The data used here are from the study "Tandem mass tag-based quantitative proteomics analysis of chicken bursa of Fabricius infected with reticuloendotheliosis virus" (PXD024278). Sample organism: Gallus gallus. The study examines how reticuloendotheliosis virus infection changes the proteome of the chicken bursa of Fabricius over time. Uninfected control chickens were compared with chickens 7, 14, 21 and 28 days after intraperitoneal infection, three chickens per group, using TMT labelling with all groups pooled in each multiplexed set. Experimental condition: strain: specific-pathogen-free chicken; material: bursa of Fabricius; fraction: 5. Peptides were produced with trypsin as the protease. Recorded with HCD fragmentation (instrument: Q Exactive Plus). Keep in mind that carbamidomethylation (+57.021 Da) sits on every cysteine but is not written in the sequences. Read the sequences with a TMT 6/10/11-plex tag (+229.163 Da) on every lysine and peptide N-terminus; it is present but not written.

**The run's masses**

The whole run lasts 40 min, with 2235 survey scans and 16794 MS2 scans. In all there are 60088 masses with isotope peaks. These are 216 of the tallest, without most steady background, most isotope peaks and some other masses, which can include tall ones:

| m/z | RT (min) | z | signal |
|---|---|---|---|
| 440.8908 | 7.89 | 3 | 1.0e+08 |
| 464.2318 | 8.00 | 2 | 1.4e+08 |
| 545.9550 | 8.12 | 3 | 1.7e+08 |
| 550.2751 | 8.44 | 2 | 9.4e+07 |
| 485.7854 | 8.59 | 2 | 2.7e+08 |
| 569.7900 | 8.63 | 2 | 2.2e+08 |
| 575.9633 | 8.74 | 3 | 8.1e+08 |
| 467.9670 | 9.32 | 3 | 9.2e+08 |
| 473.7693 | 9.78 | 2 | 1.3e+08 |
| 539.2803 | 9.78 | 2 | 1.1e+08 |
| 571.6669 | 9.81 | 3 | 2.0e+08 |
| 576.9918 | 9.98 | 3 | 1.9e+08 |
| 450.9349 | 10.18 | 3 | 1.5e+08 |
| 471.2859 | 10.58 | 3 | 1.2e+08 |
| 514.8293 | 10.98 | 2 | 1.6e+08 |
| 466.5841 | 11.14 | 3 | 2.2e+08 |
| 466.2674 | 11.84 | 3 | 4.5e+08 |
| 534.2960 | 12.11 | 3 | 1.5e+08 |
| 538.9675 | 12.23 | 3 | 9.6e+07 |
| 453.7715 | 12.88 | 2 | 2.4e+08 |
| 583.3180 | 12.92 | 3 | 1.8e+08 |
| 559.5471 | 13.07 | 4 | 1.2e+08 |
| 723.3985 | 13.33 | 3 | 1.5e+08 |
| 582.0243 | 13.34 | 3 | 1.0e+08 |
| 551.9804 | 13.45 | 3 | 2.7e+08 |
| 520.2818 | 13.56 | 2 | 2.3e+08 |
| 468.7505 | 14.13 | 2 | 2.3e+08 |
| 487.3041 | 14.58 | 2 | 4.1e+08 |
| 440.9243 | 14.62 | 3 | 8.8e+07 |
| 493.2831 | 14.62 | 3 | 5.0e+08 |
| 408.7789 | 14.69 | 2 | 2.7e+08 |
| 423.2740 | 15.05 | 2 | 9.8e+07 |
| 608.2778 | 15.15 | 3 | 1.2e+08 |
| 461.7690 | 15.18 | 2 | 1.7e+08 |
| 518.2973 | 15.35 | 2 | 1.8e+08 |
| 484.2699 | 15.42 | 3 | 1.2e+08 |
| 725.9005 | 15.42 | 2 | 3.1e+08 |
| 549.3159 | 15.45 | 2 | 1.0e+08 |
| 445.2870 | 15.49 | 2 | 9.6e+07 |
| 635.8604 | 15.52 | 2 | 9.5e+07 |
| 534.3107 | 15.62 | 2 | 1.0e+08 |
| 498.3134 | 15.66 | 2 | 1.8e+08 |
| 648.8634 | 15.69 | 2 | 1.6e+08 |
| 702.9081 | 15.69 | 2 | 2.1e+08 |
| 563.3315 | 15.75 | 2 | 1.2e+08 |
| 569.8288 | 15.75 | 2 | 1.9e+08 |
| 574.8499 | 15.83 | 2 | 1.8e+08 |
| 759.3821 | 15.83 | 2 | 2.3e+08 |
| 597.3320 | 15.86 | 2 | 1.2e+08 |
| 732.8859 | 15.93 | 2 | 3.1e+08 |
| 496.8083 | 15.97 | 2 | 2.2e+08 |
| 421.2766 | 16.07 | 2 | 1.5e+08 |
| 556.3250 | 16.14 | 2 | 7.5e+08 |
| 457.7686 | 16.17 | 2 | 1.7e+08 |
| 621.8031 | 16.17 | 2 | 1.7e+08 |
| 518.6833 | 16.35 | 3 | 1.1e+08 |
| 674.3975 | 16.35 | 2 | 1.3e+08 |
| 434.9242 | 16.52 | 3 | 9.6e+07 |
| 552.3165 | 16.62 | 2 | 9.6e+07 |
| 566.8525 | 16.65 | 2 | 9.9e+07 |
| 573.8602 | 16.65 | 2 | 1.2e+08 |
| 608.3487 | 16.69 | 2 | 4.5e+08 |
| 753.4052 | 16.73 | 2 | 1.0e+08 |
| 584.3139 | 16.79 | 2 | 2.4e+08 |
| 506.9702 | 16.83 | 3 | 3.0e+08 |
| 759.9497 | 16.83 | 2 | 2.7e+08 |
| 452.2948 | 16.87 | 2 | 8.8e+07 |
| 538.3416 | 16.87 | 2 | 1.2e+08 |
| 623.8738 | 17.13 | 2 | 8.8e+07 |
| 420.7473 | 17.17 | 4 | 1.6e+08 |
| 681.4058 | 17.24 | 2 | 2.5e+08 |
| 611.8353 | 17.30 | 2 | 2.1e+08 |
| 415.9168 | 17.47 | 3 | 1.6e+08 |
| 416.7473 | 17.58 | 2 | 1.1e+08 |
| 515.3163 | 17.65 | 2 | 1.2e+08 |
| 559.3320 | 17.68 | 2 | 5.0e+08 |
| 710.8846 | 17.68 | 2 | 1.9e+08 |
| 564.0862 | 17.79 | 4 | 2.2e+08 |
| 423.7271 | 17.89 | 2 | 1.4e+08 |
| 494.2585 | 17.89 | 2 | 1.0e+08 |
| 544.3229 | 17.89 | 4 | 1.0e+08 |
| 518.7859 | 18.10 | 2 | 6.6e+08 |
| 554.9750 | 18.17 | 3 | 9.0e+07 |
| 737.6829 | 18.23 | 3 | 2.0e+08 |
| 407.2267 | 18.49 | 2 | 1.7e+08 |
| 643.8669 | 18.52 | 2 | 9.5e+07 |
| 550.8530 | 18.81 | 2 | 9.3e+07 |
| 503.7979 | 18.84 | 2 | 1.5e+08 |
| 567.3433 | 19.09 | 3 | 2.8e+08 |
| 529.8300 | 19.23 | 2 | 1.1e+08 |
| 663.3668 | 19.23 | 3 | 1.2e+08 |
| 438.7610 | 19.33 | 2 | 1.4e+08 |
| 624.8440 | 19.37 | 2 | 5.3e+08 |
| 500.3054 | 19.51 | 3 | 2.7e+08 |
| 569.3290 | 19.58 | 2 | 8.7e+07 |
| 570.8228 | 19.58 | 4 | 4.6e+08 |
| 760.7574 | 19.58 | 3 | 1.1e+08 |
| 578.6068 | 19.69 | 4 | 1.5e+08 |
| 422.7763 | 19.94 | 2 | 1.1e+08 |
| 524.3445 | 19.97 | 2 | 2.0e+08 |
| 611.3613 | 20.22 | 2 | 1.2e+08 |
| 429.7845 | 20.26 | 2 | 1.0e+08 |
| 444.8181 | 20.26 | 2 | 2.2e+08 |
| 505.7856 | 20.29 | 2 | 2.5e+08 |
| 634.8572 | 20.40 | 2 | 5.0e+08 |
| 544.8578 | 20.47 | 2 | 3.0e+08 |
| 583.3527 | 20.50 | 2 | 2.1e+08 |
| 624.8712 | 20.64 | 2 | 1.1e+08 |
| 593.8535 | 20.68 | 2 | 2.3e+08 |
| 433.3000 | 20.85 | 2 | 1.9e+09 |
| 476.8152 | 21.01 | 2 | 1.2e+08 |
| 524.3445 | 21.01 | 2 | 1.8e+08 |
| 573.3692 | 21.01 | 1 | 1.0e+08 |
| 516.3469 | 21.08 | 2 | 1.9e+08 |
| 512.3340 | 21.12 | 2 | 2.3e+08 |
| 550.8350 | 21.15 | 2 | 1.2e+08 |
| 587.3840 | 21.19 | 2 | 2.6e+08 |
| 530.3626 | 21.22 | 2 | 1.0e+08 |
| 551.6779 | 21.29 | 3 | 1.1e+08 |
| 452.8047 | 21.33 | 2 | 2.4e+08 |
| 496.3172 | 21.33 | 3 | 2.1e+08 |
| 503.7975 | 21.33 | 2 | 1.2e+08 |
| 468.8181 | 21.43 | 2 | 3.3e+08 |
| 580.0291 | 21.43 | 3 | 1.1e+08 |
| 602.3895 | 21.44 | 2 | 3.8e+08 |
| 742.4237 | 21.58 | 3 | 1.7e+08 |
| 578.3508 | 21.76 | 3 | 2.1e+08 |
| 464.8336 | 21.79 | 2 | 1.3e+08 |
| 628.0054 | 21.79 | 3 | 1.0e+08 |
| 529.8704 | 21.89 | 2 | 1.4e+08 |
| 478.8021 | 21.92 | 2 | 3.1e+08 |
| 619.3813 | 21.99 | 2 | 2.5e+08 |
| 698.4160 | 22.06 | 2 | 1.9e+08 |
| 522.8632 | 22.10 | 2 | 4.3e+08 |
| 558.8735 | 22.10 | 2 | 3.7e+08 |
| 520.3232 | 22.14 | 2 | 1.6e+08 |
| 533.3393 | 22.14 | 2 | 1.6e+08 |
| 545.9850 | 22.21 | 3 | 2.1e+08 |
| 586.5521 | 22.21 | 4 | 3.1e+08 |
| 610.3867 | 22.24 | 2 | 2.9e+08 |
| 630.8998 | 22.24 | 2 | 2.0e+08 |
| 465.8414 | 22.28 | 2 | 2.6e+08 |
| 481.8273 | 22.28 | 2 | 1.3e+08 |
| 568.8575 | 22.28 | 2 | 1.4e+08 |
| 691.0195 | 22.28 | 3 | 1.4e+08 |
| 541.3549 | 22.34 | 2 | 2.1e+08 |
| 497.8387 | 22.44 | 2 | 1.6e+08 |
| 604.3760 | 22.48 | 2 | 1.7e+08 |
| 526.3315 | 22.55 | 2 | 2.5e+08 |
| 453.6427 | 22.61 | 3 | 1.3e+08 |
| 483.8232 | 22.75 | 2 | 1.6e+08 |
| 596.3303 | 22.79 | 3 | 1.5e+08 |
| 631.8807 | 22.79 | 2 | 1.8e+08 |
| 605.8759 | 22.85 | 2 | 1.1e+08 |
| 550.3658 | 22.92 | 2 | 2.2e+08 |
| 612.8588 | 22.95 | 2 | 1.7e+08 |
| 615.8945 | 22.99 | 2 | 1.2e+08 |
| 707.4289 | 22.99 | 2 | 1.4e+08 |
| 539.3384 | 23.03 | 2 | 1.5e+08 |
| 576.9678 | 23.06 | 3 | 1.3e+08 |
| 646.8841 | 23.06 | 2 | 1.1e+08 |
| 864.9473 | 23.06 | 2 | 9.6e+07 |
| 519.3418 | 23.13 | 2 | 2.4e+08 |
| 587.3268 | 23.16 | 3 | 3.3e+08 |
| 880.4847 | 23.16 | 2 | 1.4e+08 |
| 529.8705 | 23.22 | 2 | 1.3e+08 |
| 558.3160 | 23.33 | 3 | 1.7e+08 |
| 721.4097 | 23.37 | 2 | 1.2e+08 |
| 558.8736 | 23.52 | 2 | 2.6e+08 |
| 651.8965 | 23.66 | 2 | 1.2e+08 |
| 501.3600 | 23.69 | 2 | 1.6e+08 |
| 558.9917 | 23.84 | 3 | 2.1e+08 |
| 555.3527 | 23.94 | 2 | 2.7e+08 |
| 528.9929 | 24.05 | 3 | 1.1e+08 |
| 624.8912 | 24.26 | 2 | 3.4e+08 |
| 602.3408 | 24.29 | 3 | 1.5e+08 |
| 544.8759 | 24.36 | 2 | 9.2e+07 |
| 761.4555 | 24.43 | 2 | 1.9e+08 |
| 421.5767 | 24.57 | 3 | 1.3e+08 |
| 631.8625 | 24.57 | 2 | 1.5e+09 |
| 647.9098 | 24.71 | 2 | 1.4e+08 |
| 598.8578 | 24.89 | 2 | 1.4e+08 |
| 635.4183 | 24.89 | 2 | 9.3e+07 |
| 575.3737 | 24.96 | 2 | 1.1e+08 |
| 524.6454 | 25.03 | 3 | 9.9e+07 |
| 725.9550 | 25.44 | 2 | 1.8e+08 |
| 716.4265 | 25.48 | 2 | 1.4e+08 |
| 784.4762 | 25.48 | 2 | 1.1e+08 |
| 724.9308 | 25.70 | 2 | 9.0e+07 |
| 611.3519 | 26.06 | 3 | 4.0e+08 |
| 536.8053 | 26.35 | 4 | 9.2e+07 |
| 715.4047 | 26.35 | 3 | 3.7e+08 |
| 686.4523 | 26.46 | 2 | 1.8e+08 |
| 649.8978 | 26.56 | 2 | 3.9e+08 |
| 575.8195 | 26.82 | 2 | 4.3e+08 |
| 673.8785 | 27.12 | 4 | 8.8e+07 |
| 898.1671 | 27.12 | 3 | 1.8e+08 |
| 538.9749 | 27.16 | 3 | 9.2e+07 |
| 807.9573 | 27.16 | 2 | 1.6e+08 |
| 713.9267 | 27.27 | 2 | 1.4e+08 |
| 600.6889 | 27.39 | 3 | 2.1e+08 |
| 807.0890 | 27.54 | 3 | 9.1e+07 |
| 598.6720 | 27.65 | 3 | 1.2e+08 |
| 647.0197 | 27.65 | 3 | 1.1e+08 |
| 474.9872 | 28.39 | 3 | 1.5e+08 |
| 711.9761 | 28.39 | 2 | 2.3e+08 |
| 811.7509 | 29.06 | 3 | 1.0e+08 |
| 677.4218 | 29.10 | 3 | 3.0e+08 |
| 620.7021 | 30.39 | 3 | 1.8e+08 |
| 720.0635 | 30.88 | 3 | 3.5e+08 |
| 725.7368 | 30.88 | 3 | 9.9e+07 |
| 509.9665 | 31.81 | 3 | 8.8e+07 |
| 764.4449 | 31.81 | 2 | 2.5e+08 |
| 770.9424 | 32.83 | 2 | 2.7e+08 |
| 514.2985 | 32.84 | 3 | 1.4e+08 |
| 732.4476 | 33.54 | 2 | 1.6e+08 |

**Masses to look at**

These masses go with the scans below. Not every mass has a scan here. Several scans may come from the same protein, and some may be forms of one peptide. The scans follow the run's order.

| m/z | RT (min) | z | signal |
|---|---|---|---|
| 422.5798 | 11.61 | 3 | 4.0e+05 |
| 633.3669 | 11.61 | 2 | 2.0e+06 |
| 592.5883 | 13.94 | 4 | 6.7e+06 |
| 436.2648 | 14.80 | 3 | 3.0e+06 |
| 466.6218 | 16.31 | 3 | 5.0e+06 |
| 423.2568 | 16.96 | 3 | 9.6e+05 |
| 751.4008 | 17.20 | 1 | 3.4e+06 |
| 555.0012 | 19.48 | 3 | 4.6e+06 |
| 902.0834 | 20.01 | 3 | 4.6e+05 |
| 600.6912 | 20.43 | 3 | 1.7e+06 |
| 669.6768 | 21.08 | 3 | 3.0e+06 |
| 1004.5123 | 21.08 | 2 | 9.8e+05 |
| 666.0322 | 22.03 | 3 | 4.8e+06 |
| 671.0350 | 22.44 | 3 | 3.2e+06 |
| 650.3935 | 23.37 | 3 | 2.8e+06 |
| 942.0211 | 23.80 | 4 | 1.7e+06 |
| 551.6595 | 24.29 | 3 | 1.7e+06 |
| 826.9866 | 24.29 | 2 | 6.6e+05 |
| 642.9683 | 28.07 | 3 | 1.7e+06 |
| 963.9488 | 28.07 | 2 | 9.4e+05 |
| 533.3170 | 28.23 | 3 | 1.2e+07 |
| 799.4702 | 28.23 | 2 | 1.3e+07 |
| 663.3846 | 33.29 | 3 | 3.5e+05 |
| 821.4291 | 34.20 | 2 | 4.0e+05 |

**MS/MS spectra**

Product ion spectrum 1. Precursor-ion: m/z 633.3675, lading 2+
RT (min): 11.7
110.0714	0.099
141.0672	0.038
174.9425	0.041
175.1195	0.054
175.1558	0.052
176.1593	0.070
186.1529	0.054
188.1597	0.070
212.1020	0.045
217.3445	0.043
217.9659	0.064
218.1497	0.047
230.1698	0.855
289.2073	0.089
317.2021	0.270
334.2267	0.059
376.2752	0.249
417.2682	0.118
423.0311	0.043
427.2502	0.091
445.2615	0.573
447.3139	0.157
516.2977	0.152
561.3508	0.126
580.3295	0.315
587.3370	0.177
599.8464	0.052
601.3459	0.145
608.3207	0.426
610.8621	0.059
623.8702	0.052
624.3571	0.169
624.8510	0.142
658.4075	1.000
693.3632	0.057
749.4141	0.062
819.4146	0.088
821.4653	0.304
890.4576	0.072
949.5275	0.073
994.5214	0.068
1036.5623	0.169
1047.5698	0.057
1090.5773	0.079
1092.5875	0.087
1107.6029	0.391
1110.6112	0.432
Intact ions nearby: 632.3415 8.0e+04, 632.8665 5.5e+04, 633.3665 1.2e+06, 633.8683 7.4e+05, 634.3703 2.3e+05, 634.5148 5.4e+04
Identified fragments: 212.1020 internal PN, 230.1698 tag ion, 289.2073 a1, 317.2021 b1, 376.2752 y1, 417.2682 a2, 427.2502 b2-18, 445.2615 b2, 447.3139 y2, 561.3508 y3, 580.3295 a3, 608.3207 b3, 624.3571 precursor-18^2, 624.8510 precursor-17^2, 658.4075 y4, 819.4146 b5, 821.4653 y5, 890.4576 b6, 949.5275 y6
Match: SQYPNAK (prob. 0.99)
Protein: Xanthine dehydrogenase/oxidase (XDH, P47990)

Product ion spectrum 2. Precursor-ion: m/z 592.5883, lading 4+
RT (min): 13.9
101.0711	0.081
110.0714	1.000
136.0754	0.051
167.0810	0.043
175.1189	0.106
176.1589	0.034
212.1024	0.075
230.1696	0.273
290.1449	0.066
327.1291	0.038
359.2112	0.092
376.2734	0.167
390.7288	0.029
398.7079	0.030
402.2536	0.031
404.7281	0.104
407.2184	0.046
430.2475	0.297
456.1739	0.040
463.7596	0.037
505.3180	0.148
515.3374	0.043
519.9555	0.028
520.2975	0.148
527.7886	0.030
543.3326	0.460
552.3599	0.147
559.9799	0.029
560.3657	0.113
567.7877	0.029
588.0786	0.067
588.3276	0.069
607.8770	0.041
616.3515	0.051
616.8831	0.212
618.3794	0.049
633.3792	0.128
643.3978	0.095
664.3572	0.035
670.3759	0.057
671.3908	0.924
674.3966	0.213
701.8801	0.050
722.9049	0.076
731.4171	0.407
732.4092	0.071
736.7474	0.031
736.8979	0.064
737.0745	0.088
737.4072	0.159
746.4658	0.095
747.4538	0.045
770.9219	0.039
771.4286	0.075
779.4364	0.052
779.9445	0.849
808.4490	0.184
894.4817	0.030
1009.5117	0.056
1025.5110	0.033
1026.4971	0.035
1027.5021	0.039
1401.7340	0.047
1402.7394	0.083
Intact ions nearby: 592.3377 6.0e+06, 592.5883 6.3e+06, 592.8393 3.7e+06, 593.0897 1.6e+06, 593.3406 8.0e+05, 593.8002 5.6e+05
Identified fragments: 101.0711 Imm-Q, 110.0714 Imm-H, 212.1024 internal PN, 230.1696 tag ion, 327.1291 internal PND, 359.2112 b1, 376.2734 y1, 402.2536 a2, 404.7281 b5^2, 430.2475 b2, 456.1739 internal PNDE, 505.3180 y2, 515.3374 a3, 520.2975 y9^3, 543.3326 b3, 552.3599 y5^2, 567.7877 b8^2, 588.0786 precursor-17^4, 588.3276 precursor-17^4+i, 607.8770 y6-18^2, 616.3515 y3-17, 616.8831 y6^2, 633.3792 y3, 643.3978 a4, 664.3572 b13^3, 671.3908 b4, 674.3966 y7^2, 722.9049 y8-17^2, 731.4171 y8^2, 746.4658 y4, 771.4286 y9-17^2, 779.9445 y9^2, 808.4490 b5
Match: EAIQHPNDEKLQEK selected as M+1 (prob. 0.99)
Protein: a variant or close relative of CYFIP-related Rac1 interactor A (CYRIA, Q5ZI04)

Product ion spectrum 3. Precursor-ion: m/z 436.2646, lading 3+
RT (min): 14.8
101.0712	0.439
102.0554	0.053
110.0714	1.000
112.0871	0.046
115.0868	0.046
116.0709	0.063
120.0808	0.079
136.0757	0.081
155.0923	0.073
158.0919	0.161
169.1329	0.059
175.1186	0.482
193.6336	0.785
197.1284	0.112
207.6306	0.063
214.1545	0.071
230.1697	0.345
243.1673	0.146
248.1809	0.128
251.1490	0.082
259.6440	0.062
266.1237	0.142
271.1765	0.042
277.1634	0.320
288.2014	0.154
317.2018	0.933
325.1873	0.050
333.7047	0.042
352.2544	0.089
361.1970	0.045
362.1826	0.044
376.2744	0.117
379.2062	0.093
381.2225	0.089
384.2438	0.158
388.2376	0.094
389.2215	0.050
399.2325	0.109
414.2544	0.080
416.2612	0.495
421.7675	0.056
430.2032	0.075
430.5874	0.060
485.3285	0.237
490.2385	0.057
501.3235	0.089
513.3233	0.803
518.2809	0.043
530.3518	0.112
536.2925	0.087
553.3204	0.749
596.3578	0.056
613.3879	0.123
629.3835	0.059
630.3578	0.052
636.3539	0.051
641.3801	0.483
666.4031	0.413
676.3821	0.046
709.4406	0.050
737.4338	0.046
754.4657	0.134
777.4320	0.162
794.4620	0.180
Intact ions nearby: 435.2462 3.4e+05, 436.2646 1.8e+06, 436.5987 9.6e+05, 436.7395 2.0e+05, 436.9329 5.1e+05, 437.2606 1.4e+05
Identified fragments: 101.0712 Imm-Q, 110.0714 Imm-H, 112.0871 Imm-R-17, 158.0919 y1-17, 169.1329 internal PV-28, 175.1186 y1, 197.1284 internal PV, 230.1697 tag ion, 251.1490 internal LH, 266.1237 internal HQ, 271.1765 y2-17, 277.1634 y4^2, 288.2014 y2, 317.2018 b1, 325.1873 internal PVQ, 333.7047 y5^2, 379.2062 internal QLH, 389.2215 y6-17^2, 399.2325 y3-17, 414.2544 b2, 416.2612 y3, 430.5874 precursor-17^3, 485.3285 a3, 513.3233 b3, 536.2925 y4-17, 553.3204 y4, 613.3879 a4, 641.3801 b4, 666.4031 y5, 737.4338 b5-17, 754.4657 b5, 777.4320 y6-17, 794.4620 y6
Match: SPVQLHQLR (prob. 0.99)
Protein: SWI/SNF related, matrix associated, actin dependent regulator of chromatin, subfamily a, member 2 (SMARCA2, A0A1D5PC01)

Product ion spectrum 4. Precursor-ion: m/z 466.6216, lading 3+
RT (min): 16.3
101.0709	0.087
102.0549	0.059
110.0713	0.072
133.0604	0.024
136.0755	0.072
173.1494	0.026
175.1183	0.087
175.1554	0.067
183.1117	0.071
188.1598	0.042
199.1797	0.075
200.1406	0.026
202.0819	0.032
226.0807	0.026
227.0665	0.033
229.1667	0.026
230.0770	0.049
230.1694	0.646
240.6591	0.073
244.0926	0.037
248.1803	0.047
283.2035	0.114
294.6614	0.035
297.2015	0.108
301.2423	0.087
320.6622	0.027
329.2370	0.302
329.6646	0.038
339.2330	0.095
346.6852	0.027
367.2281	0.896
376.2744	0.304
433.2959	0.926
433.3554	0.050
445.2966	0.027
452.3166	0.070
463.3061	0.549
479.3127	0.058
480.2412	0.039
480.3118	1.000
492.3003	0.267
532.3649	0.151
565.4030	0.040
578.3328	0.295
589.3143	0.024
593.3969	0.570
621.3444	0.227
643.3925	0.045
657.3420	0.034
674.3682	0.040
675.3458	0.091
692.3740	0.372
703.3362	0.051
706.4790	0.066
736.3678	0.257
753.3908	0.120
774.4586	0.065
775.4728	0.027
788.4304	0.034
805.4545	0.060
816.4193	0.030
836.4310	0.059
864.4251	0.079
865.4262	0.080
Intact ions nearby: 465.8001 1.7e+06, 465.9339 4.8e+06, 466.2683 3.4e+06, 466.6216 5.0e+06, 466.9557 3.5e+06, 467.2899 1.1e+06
Identified fragments: 110.0713 Imm-H, 202.0819 internal ND-28, 230.0770 internal ND, 230.1694 tag ion, 240.6591 b2^2, 297.2015 b3^2, 339.2330 a1, 367.2281 b1, 376.2744 y1, 445.2966 y2-18, 452.3166 a2, 463.3061 y2, 480.3118 b2, 565.4030 a3, 578.3328 y3, 593.3969 b3, 674.3682 y4-18, 675.3458 y4-17, 692.3740 y4, 706.4790 b4, 788.4304 y5-17, 805.4545 y5
Match: HILINDSK (prob. 0.99)
Protein: Trafficking protein particle complex subunit 8 (TRAPPC8, A0A8V0XGW0)

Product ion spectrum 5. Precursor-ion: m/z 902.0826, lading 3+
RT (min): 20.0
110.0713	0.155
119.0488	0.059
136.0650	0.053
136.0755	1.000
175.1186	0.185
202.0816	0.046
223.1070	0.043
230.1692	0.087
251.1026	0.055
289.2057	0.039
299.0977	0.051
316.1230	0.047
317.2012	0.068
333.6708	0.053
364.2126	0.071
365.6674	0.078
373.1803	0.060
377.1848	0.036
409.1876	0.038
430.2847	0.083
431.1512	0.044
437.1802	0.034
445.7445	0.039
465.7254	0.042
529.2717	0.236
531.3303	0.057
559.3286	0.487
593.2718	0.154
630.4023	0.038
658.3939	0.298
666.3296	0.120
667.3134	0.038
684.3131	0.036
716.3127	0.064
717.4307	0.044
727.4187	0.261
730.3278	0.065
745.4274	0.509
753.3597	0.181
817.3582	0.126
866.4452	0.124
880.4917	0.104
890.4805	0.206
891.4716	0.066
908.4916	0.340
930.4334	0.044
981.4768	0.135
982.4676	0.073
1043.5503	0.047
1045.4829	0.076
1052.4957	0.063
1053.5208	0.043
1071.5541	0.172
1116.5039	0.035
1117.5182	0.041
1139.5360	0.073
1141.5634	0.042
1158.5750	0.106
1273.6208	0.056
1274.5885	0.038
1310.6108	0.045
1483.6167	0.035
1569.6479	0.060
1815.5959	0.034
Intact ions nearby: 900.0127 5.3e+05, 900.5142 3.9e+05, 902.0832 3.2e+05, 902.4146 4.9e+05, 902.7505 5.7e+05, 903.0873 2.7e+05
Identified fragments: 110.0713 Imm-H, 136.0755 Imm-Y, 175.1186 y1, 202.0816 internal NS, 223.1070 internal SY-28, 230.1692 tag ion, 251.1026 internal SY, 289.2057 a1, 316.1230 internal GGNS, 317.2012 b1, 333.6708 y6-64^2, 365.6674 y6^2, 373.1803 y3-64, 377.1848 y7-64^2, 409.1876 y7^2, 430.2847 b2, 437.1802 y3, 465.7254 y8^2, 529.2717 y5-64, 531.3303 a3, 559.3286 b3, 593.2718 y5, 630.4023 a4, 658.3939 b4, 666.3296 y6-64, 684.3131 y14-64^2, 716.3127 y14^2, 717.4307 a5, 727.4187 b5-18, 730.3278 y6, 745.4274 b5, 753.3597 y7-64, 817.3582 y7, 866.4452 y8-64, 880.4917 a6, 890.4805 b6-18, 908.4916 b6, 930.4334 y8, 981.4768 y9-64, 1045.4829 y9, 1071.5541 b7, 1116.5039 y10, 1139.5360 y11-64, 1158.5750 b8, 1273.6208 b9, 1310.6108 y13-64
Match: SLEVSYYSN(+0.98)GGNSADLSHGVM(+15.99)DR (prob. 0.90)
Protein: Xanthine dehydrogenase/oxidase (XDH, P47990)

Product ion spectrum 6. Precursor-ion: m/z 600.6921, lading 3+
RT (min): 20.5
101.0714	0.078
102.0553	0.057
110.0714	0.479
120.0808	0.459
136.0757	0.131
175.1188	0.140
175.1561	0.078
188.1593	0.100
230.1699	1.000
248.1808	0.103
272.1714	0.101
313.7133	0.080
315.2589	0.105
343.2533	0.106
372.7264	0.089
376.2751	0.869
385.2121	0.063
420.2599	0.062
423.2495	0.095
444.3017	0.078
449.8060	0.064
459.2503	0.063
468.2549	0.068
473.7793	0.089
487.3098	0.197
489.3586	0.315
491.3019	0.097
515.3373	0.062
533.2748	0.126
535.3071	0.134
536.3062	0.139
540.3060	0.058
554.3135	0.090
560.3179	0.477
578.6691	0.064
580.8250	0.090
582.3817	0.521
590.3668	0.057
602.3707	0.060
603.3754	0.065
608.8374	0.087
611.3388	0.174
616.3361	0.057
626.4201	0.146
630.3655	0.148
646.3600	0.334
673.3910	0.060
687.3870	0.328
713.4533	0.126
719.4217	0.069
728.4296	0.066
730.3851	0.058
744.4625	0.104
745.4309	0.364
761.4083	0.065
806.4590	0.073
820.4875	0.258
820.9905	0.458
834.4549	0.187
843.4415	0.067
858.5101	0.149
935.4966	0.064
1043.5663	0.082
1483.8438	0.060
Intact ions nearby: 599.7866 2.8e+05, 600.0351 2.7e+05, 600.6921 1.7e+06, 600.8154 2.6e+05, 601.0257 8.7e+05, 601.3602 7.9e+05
Identified fragments: 101.0714 Imm-Q, 110.0714 Imm-H, 230.1699 tag ion, 313.7133 y3^2, 376.2751 y1, 489.3586 y2, 533.2748 b3, 626.4201 y3, 646.3600 b4, 713.4533 y4, 728.4296 y11^2, 745.4309 b5, 858.5101 b6
Match: DTSIVLTQSHIK (prob. 0.99)
Protein: Cyclin-dependent kinase 7 (CDK7, A0A8V0Y2I5)

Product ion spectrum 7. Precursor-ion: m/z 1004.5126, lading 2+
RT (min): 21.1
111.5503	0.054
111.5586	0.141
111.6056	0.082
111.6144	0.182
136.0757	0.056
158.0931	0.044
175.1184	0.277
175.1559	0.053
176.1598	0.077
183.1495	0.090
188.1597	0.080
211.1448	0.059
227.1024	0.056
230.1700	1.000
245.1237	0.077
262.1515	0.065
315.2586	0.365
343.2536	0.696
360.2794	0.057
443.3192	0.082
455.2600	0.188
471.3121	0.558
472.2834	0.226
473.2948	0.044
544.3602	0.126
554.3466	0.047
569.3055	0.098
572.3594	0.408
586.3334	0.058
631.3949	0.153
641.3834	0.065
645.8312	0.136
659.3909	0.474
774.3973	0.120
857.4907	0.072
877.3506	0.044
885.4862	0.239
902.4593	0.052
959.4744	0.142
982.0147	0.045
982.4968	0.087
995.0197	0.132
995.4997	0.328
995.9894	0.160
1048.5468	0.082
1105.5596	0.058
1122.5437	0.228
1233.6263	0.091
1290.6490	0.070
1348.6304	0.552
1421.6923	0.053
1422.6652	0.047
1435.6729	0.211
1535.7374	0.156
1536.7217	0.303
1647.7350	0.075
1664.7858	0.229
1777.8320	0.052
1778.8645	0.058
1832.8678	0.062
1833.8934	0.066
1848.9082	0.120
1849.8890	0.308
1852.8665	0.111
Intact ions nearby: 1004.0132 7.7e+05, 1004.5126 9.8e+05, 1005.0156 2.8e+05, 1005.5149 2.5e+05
Identified fragments: 136.0757 Imm-Y, 158.0931 y1-17, 175.1184 y1, 183.1495 internal PI-28, 211.1448 internal PI, 227.1024 internal PE, 230.1700 tag ion, 245.1237 y2-17, 262.1515 y2, 315.2586 a1, 343.2536 b1, 443.3192 a2, 455.2600 y4-17, 471.3121 b2, 472.2834 y4, 544.3602 a3, 554.3466 b3-18, 569.3055 y5-17, 572.3594 b3, 586.3334 y5, 631.3949 a4, 641.3834 b4-18, 659.3909 b4, 774.3973 y7, 857.4907 a6, 885.4862 b6, 902.4593 y8, 959.4744 y9, 995.0197 precursor-18^2, 995.4997 precursor-17^2, 1048.5468 b7, 1105.5596 b8, 1122.5437 y10, 1233.6263 b9, 1290.6490 b10, 1348.6304 y12, 1421.6923 b11, 1435.6729 y13, 1535.7374 b12, 1536.7217 y14, 1647.7350 y15-17, 1664.7858 y15
Match: LQTSPEYGQGMNPISR selected as M+1 (prob. 0.99)
Protein: Double-stranded RNA-binding protein Staufen homolog 1 (STAU1, F1NHD1)

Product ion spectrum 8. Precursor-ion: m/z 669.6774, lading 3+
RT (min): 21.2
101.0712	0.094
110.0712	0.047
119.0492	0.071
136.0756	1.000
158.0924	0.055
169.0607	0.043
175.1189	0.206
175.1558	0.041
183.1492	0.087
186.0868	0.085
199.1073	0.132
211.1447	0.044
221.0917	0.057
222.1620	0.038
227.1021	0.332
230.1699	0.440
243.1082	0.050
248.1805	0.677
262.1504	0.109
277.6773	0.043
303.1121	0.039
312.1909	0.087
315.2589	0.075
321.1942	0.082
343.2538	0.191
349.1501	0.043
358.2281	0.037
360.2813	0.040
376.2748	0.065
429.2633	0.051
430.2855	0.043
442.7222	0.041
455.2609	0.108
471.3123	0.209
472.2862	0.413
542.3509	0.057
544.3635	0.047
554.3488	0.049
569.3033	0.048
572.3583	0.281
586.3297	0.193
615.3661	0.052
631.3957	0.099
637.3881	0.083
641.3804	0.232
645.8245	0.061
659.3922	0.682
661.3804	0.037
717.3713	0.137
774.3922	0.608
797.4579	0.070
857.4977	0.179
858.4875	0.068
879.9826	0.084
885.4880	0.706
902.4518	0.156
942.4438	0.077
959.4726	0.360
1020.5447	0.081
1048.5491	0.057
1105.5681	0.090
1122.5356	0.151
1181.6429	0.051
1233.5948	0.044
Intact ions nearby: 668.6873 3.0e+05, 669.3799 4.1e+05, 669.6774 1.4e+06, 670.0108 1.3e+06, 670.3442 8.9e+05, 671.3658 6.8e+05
Identified fragments: 101.0712 Imm-Q, 136.0756 Imm-Y, 158.0924 y1-17, 175.1189 y1, 183.1492 internal PI-28, 186.0868 internal GQ, 199.1073 internal PE-28, 211.1447 internal PI, 221.0917 internal YG, 227.1021 internal PE, 230.1699 tag ion, 243.1082 internal GQG, 262.1504 y2, 303.1121 internal GMN, 315.2589 a1, 343.2538 b1, 349.1501 internal YGQ, 442.7222 y8-18^2, 455.2609 y4-17, 471.3123 b2, 472.2862 y4, 544.3635 a3, 554.3488 b3-18, 569.3033 y5-17, 572.3583 b3, 586.3297 y5, 631.3957 a4, 641.3804 b4-18, 659.3922 b4, 717.3713 y6, 774.3922 y7, 857.4977 a6, 885.4880 b6, 902.4518 y8, 942.4438 y9-17, 959.4726 y9, 1048.5491 b7, 1105.5681 b8, 1122.5356 y10
Match: LQTSPEYGQGMNPISR (prob. 0.99)
Protein: Double-stranded RNA-binding protein Staufen homolog 1 (STAU1, F1NHD1)

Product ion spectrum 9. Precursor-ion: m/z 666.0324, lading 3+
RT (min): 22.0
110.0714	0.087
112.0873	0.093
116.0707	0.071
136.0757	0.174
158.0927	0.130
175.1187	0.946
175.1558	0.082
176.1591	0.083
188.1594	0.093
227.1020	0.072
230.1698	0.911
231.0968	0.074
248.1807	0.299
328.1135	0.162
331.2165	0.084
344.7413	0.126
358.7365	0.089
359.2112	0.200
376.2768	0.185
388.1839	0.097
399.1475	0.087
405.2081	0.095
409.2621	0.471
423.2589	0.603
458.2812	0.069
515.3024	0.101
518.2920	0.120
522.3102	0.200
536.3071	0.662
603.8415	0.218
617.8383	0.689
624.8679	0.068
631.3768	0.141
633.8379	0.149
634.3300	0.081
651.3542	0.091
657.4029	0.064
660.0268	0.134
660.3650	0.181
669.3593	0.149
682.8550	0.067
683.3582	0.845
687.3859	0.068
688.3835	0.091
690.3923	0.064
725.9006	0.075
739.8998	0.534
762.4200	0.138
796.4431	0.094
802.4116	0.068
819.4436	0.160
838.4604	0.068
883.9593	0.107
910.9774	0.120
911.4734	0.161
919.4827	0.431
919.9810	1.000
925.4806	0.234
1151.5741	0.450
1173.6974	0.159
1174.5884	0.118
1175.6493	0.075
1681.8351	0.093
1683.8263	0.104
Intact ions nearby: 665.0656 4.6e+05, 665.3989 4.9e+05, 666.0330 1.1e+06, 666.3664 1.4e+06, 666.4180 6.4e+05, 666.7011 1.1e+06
Identified fragments: 112.0873 Imm-R-17, 136.0757 Imm-Y, 158.0927 y1-17, 175.1187 y1, 227.1020 internal EP, 230.1698 tag ion, 231.0968 internal TE, 331.2165 a1, 358.7365 b2^2, 359.2112 b1, 388.1839 y3-17, 405.2081 y3, 423.2589 b3^2, 518.2920 y4, 536.3071 b5^2, 617.8383 b6^2, 631.3768 y5, 660.0268 precursor-18^3, 660.3650 precursor-18^3+i, 683.3582 b7^2, 739.8998 b8^2, 762.4200 y6, 796.4431 b9^2, 819.4436 y11^2, 838.4604 b10-17^2, 925.4806 y7, 1151.5741 y9
Match: EKEPEYMLITER (prob. 0.99)
Protein: Double-stranded RNA-binding protein Staufen homolog 1 (STAU1, F1NHD1)

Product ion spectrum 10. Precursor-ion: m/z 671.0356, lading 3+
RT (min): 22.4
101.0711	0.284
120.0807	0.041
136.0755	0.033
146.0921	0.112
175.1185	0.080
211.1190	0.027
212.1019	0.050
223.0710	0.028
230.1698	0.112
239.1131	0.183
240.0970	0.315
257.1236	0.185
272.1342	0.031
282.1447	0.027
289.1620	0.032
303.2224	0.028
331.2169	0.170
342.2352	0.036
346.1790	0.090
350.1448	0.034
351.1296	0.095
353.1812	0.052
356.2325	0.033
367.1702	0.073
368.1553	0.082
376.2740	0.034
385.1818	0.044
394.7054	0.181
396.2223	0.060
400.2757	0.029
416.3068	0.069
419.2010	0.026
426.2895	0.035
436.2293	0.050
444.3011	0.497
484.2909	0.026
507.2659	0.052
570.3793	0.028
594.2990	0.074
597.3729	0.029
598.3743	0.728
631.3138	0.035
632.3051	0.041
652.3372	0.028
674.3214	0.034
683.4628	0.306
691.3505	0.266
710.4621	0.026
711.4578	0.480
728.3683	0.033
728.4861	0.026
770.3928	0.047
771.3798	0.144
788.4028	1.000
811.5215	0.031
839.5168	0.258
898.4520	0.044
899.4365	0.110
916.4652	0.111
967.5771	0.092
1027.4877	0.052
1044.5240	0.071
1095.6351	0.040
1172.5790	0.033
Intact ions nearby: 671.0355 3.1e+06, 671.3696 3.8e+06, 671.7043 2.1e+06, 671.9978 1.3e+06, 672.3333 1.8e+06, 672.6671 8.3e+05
Identified fragments: 101.0711 Imm-Q, 120.0807 Imm-F, 175.1185 y1, 230.1698 tag ion, 257.1236 internal QQ, 272.1342 y2-17, 282.1447 internal PPS, 289.1620 y2, 303.2224 a1, 331.2169 b1, 346.1790 y6^2, 353.1812 internal PPSA, 385.1818 internal QQQ, 394.7054 y7^2, 396.2223 internal PGIQ, 416.3068 a2, 419.2010 y3-17, 426.2895 b2-18, 436.2293 y3, 444.3011 b2, 507.2659 y4, 570.3793 a4, 594.2990 y5, 598.3743 b4, 652.3372 internal PGIQQQ, 674.3214 y6-17, 683.4628 a5, 691.3505 y6, 711.4578 b5, 770.3928 y7-18, 771.3798 y7-17, 788.4028 y7, 811.5215 a6, 839.5168 b6, 898.4520 y8-18, 899.4365 y8-17, 916.4652 y8, 967.5771 b7, 1027.4877 y9-17, 1044.5240 y9, 1095.6351 b8, 1172.5790 y10
Match: TLPGIQQQQPPSAFNR (prob. 0.99)
Protein: SWI/SNF related, matrix associated, actin dependent regulator of chromatin, subfamily a, member 2 (SMARCA2, A0A1D5PC01)

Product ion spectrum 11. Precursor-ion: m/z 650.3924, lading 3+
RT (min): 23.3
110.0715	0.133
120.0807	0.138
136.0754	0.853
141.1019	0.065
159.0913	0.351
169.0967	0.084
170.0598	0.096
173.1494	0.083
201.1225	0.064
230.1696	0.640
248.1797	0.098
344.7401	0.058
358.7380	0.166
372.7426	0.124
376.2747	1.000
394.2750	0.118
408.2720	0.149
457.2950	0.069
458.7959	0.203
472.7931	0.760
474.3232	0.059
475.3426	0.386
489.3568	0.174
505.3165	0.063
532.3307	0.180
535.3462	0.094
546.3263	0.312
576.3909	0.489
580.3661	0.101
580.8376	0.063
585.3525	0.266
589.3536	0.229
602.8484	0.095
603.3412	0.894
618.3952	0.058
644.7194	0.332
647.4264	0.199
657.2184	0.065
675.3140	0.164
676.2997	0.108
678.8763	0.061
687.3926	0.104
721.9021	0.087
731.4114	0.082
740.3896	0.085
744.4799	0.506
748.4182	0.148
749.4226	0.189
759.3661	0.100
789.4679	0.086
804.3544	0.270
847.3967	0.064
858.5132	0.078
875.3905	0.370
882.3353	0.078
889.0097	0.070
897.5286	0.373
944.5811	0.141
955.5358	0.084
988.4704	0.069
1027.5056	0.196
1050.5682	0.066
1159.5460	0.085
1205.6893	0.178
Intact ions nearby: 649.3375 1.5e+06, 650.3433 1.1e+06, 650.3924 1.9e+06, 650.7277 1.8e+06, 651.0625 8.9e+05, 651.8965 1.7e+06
Identified fragments: 120.0807 Imm-F, 141.1019 internal PA-28, 169.0967 internal PA, 201.1225 internal SI, 230.1696 tag ion, 358.7380 b2^2, 372.7426 y5^2, 376.2747 y1, 408.2720 b3^2, 472.7931 b4^2, 489.3568 y2, 546.3263 b5^2, 576.3909 y3, 644.7194 precursor-17^3, 647.4264 y4, 678.8763 b8-17^2, 687.3926 b8^2, 721.9021 b9-18^2, 744.4799 y5, 944.5811 b4, 1205.6893 b6
Match: KEVEFNPASIK (prob. 0.99)
Protein: Myosin light chain 1, cardiac muscle (P02606)

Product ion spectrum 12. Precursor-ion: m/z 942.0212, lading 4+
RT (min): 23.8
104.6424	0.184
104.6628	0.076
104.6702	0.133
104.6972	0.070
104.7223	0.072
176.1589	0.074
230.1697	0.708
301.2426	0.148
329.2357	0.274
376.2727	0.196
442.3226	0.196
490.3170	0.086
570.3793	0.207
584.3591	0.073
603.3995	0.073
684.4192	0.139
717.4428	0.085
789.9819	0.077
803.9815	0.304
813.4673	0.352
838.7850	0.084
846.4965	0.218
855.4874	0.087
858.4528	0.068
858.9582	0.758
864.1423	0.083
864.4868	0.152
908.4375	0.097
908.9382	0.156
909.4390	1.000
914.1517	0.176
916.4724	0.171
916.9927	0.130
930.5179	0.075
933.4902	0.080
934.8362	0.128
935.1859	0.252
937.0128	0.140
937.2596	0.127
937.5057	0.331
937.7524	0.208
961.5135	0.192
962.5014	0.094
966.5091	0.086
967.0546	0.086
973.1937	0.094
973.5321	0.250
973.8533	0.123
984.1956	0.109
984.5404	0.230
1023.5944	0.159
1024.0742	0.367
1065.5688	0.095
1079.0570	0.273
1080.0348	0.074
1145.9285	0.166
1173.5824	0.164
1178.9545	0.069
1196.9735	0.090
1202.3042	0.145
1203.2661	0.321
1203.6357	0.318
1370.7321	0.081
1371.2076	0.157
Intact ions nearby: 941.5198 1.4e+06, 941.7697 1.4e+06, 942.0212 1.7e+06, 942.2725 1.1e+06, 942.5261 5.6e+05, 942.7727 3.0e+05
Identified fragments: 230.1697 tag ion, 301.2426 a1, 329.2357 b1, 376.2727 y1, 442.3226 b2, 490.3170 y2, 570.3793 b3, 584.3591 internal PEK, 603.3995 y3, 684.4192 b4, 717.4428 y4, 803.9815 b10^2, 813.4673 b5, 838.7850 y16^3, 846.4965 y5, 858.9582 y11^2, 914.1517 y18^3, 916.4724 y12^2, 934.8362 b19^3, 937.0128 precursor-18^4, 937.2596 precursor-17^4, 937.5057 precursor-17^4+i, 937.7524 precursor-17^4+2i, 961.5135 y6, 973.1937 b20^3, 973.5321 b20^3+i, 984.1956 y20^3, 1023.5944 b7, 1024.0742 b14^2, 1079.0570 y15^2, 1173.5824 y8, 1370.7321 y18^2
Match: VLQNEPLPEKPEVN(+0.98)GKEPDDENLNK selected as M+2 (prob. 0.90)
Protein: Double-stranded RNA-binding protein Staufen homolog 1 (STAU1, F1NHD1)

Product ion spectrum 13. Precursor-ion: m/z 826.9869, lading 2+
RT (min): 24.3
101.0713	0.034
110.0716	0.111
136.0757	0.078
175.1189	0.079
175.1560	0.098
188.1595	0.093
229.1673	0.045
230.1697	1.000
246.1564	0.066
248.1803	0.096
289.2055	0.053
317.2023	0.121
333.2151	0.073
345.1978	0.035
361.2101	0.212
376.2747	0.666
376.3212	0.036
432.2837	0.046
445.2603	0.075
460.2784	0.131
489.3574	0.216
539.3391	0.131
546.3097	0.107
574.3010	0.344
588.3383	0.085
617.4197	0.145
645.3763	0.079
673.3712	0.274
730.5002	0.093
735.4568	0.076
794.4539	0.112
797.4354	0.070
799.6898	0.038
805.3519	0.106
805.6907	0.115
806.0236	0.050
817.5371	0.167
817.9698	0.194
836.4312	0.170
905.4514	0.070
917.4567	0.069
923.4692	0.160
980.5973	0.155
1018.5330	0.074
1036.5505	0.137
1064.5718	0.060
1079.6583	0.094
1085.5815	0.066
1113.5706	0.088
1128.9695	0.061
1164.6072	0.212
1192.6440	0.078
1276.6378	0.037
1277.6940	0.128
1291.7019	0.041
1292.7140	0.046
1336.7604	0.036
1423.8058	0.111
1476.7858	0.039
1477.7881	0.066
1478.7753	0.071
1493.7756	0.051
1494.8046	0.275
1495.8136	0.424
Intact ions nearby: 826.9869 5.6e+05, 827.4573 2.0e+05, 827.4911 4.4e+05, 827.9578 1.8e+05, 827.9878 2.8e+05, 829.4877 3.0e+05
Identified fragments: 101.0713 Imm-Q, 136.0757 Imm-Y, 230.1697 tag ion, 289.2055 a1, 317.2023 b1, 376.2747 y1, 445.2603 b2, 489.3574 y2, 546.3097 a3, 574.3010 b3, 617.4197 y3, 645.3763 a4, 673.3712 b4, 730.5002 y4, 817.5371 y5, 817.9698 precursor-18^2, 836.4312 b5, 905.4514 b6-18, 923.4692 b6, 980.5973 y6, 1018.5330 b7-18, 1036.5505 b7, 1079.6583 y7, 1164.6072 b8, 1277.6940 b9, 1336.7604 y9
Match: SQEVYSLQLK (prob. 0.99)
Protein: Trafficking protein particle complex subunit 8 (TRAPPC8, A0A8V0XGW0)

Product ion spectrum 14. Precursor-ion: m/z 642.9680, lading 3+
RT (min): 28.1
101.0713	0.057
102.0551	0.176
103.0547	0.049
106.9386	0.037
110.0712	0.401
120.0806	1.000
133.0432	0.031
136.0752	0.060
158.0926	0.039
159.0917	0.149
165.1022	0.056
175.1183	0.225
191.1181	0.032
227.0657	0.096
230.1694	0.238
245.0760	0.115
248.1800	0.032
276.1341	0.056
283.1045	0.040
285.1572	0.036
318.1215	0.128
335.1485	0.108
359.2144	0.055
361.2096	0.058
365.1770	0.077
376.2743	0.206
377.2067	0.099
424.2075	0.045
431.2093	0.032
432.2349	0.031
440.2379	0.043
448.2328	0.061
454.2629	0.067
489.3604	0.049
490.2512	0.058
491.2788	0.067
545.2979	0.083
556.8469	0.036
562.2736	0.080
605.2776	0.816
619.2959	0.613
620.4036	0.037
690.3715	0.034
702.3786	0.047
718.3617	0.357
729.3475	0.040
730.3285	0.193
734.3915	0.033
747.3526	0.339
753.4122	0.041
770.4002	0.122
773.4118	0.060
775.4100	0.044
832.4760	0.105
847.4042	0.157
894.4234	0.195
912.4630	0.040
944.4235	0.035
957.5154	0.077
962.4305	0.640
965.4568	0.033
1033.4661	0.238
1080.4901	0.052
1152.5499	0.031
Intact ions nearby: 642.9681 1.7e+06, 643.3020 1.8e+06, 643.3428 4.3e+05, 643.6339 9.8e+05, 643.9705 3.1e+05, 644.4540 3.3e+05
Identified fragments: 101.0713 Imm-Q, 102.0551 Imm-E, 120.0806 Imm-F, 133.0432 Imm-C(cam), 158.0926 y1-17, 175.1183 y1, 227.0657 internal ED-18, 230.1694 tag ion, 245.0760 internal ED, 276.1341 internal FQ, 285.1572 internal GNL, 318.1215 y2-17, 335.1485 y2, 361.2096 b1, 431.2093 y3-17, 448.2328 y3, 490.2512 b2, 562.2736 y4, 605.2776 b3, 619.2959 y5, 690.3715 a4, 718.3617 b4, 730.3285 y6-17, 747.3526 y6, 847.4042 b5, 894.4234 y7, 944.4235 b6-18, 962.4305 b6, 965.4568 y8, 1033.4661 b7, 1080.4901 y9
Match: MEDIEDAFQGNLCR (prob. 0.99)
Protein: Xanthine dehydrogenase/oxidase (XDH, P47990)

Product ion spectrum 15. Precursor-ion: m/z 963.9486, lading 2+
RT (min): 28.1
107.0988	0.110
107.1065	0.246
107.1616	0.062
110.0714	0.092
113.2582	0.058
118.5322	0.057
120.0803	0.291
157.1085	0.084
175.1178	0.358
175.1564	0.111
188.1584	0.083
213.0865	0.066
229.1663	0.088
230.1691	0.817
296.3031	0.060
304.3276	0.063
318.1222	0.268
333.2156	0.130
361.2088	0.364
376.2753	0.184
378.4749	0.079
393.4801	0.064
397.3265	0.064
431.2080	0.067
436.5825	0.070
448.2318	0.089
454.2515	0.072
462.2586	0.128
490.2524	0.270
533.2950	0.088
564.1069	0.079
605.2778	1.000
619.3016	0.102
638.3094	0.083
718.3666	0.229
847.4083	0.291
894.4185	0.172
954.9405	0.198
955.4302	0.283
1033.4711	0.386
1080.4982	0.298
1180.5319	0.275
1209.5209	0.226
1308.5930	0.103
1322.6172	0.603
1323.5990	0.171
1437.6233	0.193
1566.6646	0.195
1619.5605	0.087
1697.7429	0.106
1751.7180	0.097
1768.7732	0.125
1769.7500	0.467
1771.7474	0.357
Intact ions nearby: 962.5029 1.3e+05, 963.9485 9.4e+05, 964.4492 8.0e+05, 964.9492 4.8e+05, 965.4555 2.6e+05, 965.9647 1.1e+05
Same neutral mass as scan 14, at another charge and at about the same time. Shared peaks include scan 14's b4, b5, b7, y1, y3, y5, y7 and y9.
Identified fragments: 120.0803 Imm-F, 157.1085 y1-18, 175.1178 y1, 230.1691 tag ion, 318.1222 y2-17, 333.2156 a1, 361.2088 b1, 431.2080 y3-17, 448.2318 y3, 462.2586 a2, 490.2524 b2, 605.2778 b3, 619.3016 y5, 718.3666 b4, 847.4083 b5, 894.4185 y7, 954.9405 precursor-18^2, 955.4302 precursor-17^2, 1033.4711 b7, 1080.4982 y9, 1180.5319 b8, 1209.5209 y10, 1308.5930 b9, 1322.6172 y11, 1437.6233 y12, 1566.6646 y13
Match: MEDIEDAFQGNLCR (prob. 0.98)
Protein: Xanthine dehydrogenase/oxidase (XDH, P47990)

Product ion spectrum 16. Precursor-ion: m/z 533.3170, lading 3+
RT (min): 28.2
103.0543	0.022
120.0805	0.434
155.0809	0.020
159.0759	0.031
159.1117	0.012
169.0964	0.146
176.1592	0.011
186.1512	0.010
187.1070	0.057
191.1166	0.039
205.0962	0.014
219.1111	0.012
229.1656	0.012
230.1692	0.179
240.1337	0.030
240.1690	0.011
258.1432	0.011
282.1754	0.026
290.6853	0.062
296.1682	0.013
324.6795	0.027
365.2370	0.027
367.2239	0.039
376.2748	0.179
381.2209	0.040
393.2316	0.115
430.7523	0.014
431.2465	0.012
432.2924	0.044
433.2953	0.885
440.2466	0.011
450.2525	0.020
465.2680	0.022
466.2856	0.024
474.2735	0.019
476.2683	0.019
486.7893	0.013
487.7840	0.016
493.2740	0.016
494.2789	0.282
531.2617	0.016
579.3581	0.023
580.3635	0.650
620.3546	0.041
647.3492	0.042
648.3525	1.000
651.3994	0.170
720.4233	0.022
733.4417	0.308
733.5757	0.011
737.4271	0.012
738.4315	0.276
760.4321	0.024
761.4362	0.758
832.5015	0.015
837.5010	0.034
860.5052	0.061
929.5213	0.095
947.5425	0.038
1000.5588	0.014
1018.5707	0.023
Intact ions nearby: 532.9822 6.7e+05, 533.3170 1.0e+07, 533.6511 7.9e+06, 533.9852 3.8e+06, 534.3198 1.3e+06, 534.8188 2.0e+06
Identified fragments: 120.0805 Imm-F, 155.0809 internal PG, 159.0759 internal SA, 159.1117 internal VS-28, 169.0964 internal VS-18, 187.1070 internal VS, 191.1166 internal AF-28, 205.0962 internal FG, 219.1111 internal AF, 230.1692 tag ion, 240.1337 internal VSA-18, 258.1432 internal VSA, 282.1754 y3-17^2, 290.6853 y3^2, 365.2370 a1, 376.2748 y1, 393.2316 b1, 433.2953 y2, 466.2856 a2, 476.2683 b2-18, 494.2789 b2, 580.3635 y3, 620.3546 a4, 648.3525 b4, 651.3994 y4, 720.4233 y5-18, 733.4417 a5, 738.4315 y5, 761.4362 b5, 837.5010 y6, 860.5052 b6, 929.5213 b7-18, 947.5425 b7, 1000.5588 b8-18, 1018.5707 b8
Match: YTPGIVSAFGK (prob. 0.99)
Protein: ATP synthase peripheral stalk subunit OSCP, mitochondrial (ATP5O, A0A8V0Y9X9)

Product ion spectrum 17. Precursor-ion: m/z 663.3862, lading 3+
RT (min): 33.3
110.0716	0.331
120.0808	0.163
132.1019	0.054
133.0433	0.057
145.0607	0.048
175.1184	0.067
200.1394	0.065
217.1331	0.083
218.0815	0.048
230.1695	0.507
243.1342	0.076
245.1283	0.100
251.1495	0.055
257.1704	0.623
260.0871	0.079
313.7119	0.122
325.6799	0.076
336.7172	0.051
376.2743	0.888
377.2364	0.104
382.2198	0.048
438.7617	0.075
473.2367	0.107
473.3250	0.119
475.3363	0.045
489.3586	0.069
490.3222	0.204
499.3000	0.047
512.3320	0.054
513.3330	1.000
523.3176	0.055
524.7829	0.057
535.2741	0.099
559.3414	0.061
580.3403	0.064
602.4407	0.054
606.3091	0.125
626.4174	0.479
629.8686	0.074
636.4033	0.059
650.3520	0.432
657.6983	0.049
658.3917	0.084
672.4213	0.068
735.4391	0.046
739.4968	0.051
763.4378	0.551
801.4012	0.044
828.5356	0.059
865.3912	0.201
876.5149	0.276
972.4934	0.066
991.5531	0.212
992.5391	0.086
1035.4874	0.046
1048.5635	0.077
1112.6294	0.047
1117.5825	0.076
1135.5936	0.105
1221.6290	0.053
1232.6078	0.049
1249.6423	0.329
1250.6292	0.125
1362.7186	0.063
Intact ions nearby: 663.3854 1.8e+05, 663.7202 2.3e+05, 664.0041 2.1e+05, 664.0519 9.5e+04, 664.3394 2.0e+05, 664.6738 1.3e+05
Identified fragments: 110.0716 Imm-H, 120.0808 Imm-F, 133.0433 Imm-C(cam), 145.0607 internal GS, 230.1695 tag ion, 251.1495 internal LH, 257.1704 y2^2, 260.0871 internal DGS, 313.7119 y3^2, 376.2743 y1, 377.2364 b1, 490.3222 b2, 499.3000 y7^2, 513.3330 y2, 626.4174 y3, 650.3520 b3, 657.6983 precursor-17^3, 735.4391 a4, 739.4968 y4, 763.4378 b4, 876.5149 b5, 991.5531 b6, 1048.5635 b7, 1112.6294 y8, 1117.5825 b8-18, 1135.5936 b8, 1232.6078 b9-17, 1249.6423 b9, 1362.7186 b10
Match: FLCLLDGSNILHK (prob. 0.99)
Protein: tRNA (guanosine(18)-2'-O)-methyltransferase TARBP1 (TARBP1, A0A8V0XZY1)

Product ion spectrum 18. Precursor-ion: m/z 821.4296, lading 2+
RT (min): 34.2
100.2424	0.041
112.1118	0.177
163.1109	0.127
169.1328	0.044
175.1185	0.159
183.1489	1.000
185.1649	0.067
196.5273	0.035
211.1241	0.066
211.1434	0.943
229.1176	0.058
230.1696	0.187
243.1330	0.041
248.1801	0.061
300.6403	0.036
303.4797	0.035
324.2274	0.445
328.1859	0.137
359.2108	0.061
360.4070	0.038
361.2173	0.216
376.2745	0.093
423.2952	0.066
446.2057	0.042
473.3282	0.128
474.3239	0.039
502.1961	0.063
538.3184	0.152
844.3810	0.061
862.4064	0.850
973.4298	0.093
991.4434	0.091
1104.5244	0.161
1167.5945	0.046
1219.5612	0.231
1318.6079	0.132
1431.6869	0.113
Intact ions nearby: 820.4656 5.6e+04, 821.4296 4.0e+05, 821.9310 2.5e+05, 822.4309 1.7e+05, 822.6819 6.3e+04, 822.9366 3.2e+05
Identified fragments: no ion series assigned
Match: none found

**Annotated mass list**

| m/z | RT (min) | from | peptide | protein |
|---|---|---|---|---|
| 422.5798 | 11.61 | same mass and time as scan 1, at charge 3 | SQYPNAK | XDH |
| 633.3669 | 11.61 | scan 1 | SQYPNAK | XDH |
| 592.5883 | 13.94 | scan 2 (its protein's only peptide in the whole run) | EAIQHPNDEKLQEK selected as M+1 | a variant or close relative of CYRIA (rests on one peptide) |
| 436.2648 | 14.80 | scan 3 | SPVQLHQLR | SMARCA2 |
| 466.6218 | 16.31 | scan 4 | HILINDSK | TRAPPC8 |
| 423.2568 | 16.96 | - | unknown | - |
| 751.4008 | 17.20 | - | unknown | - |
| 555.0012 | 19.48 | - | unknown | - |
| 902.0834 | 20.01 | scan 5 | SLEVSYYSN(+0.98)GGNSADLSHGVM(+15.99)DR | XDH |
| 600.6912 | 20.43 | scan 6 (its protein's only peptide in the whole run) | DTSIVLTQSHIK | CDK7 (rests on one peptide) |
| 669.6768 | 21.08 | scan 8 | LQTSPEYGQGMNPISR | STAU1 |
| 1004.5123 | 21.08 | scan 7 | LQTSPEYGQGMNPISR selected as M+1 | STAU1 |
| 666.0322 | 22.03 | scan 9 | EKEPEYMLITER | STAU1 |
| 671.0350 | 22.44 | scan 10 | TLPGIQQQQPPSAFNR | SMARCA2 |
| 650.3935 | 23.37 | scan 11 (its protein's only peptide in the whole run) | KEVEFNPASIK | Myosin light chain 1, cardiac muscle (P02606) (rests on one peptide) |
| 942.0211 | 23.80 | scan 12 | VLQNEPLPEKPEVN(+0.98)GKEPDDENLNK selected as M+2 | STAU1 |
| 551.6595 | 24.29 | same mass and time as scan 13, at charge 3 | SQEVYSLQLK | TRAPPC8 |
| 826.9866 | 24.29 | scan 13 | SQEVYSLQLK | TRAPPC8 |
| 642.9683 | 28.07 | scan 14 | MEDIEDAFQGNLCR | XDH |
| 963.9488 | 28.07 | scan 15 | MEDIEDAFQGNLCR | XDH |
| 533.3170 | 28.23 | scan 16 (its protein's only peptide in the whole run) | YTPGIVSAFGK | ATP5O (rests on one peptide) |
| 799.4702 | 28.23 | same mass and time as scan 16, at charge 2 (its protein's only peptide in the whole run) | YTPGIVSAFGK | ATP5O (rests on one peptide) |
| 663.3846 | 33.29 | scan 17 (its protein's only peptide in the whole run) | FLCLLDGSNILHK | TARBP1 (rests on one peptide) |
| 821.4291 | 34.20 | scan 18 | unknown | - |

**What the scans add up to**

- Scans 1, 5, 14 and 15: 3 peptides of Xanthine dehydrogenase/oxidase (XDH, P47990). These scans cover residues 140-153, 276-282 and 887-909 of its 1358 residues.
- Scans 3 and 10: 2 peptides of SWI/SNF related, matrix associated, actin dependent regulator of chromatin, subfamily a, member 2 (SMARCA2, A0A1D5PC01). These scans cover residues 173-181 and 209-224 of its 1568 residues.
- Scans 4 and 13: 2 peptides of Trafficking protein particle complex subunit 8 (TRAPPC8, A0A8V0XGW0). These scans cover residues 649-656 and 1420-1429 of its 1473 residues.
- Scans 7, 8, 9 and 12: 3 peptides of Double-stranded RNA-binding protein Staufen homolog 1 (STAU1, F1NHD1). These scans cover residues 249-273, 365-380 and 390-401 of its 690 residues.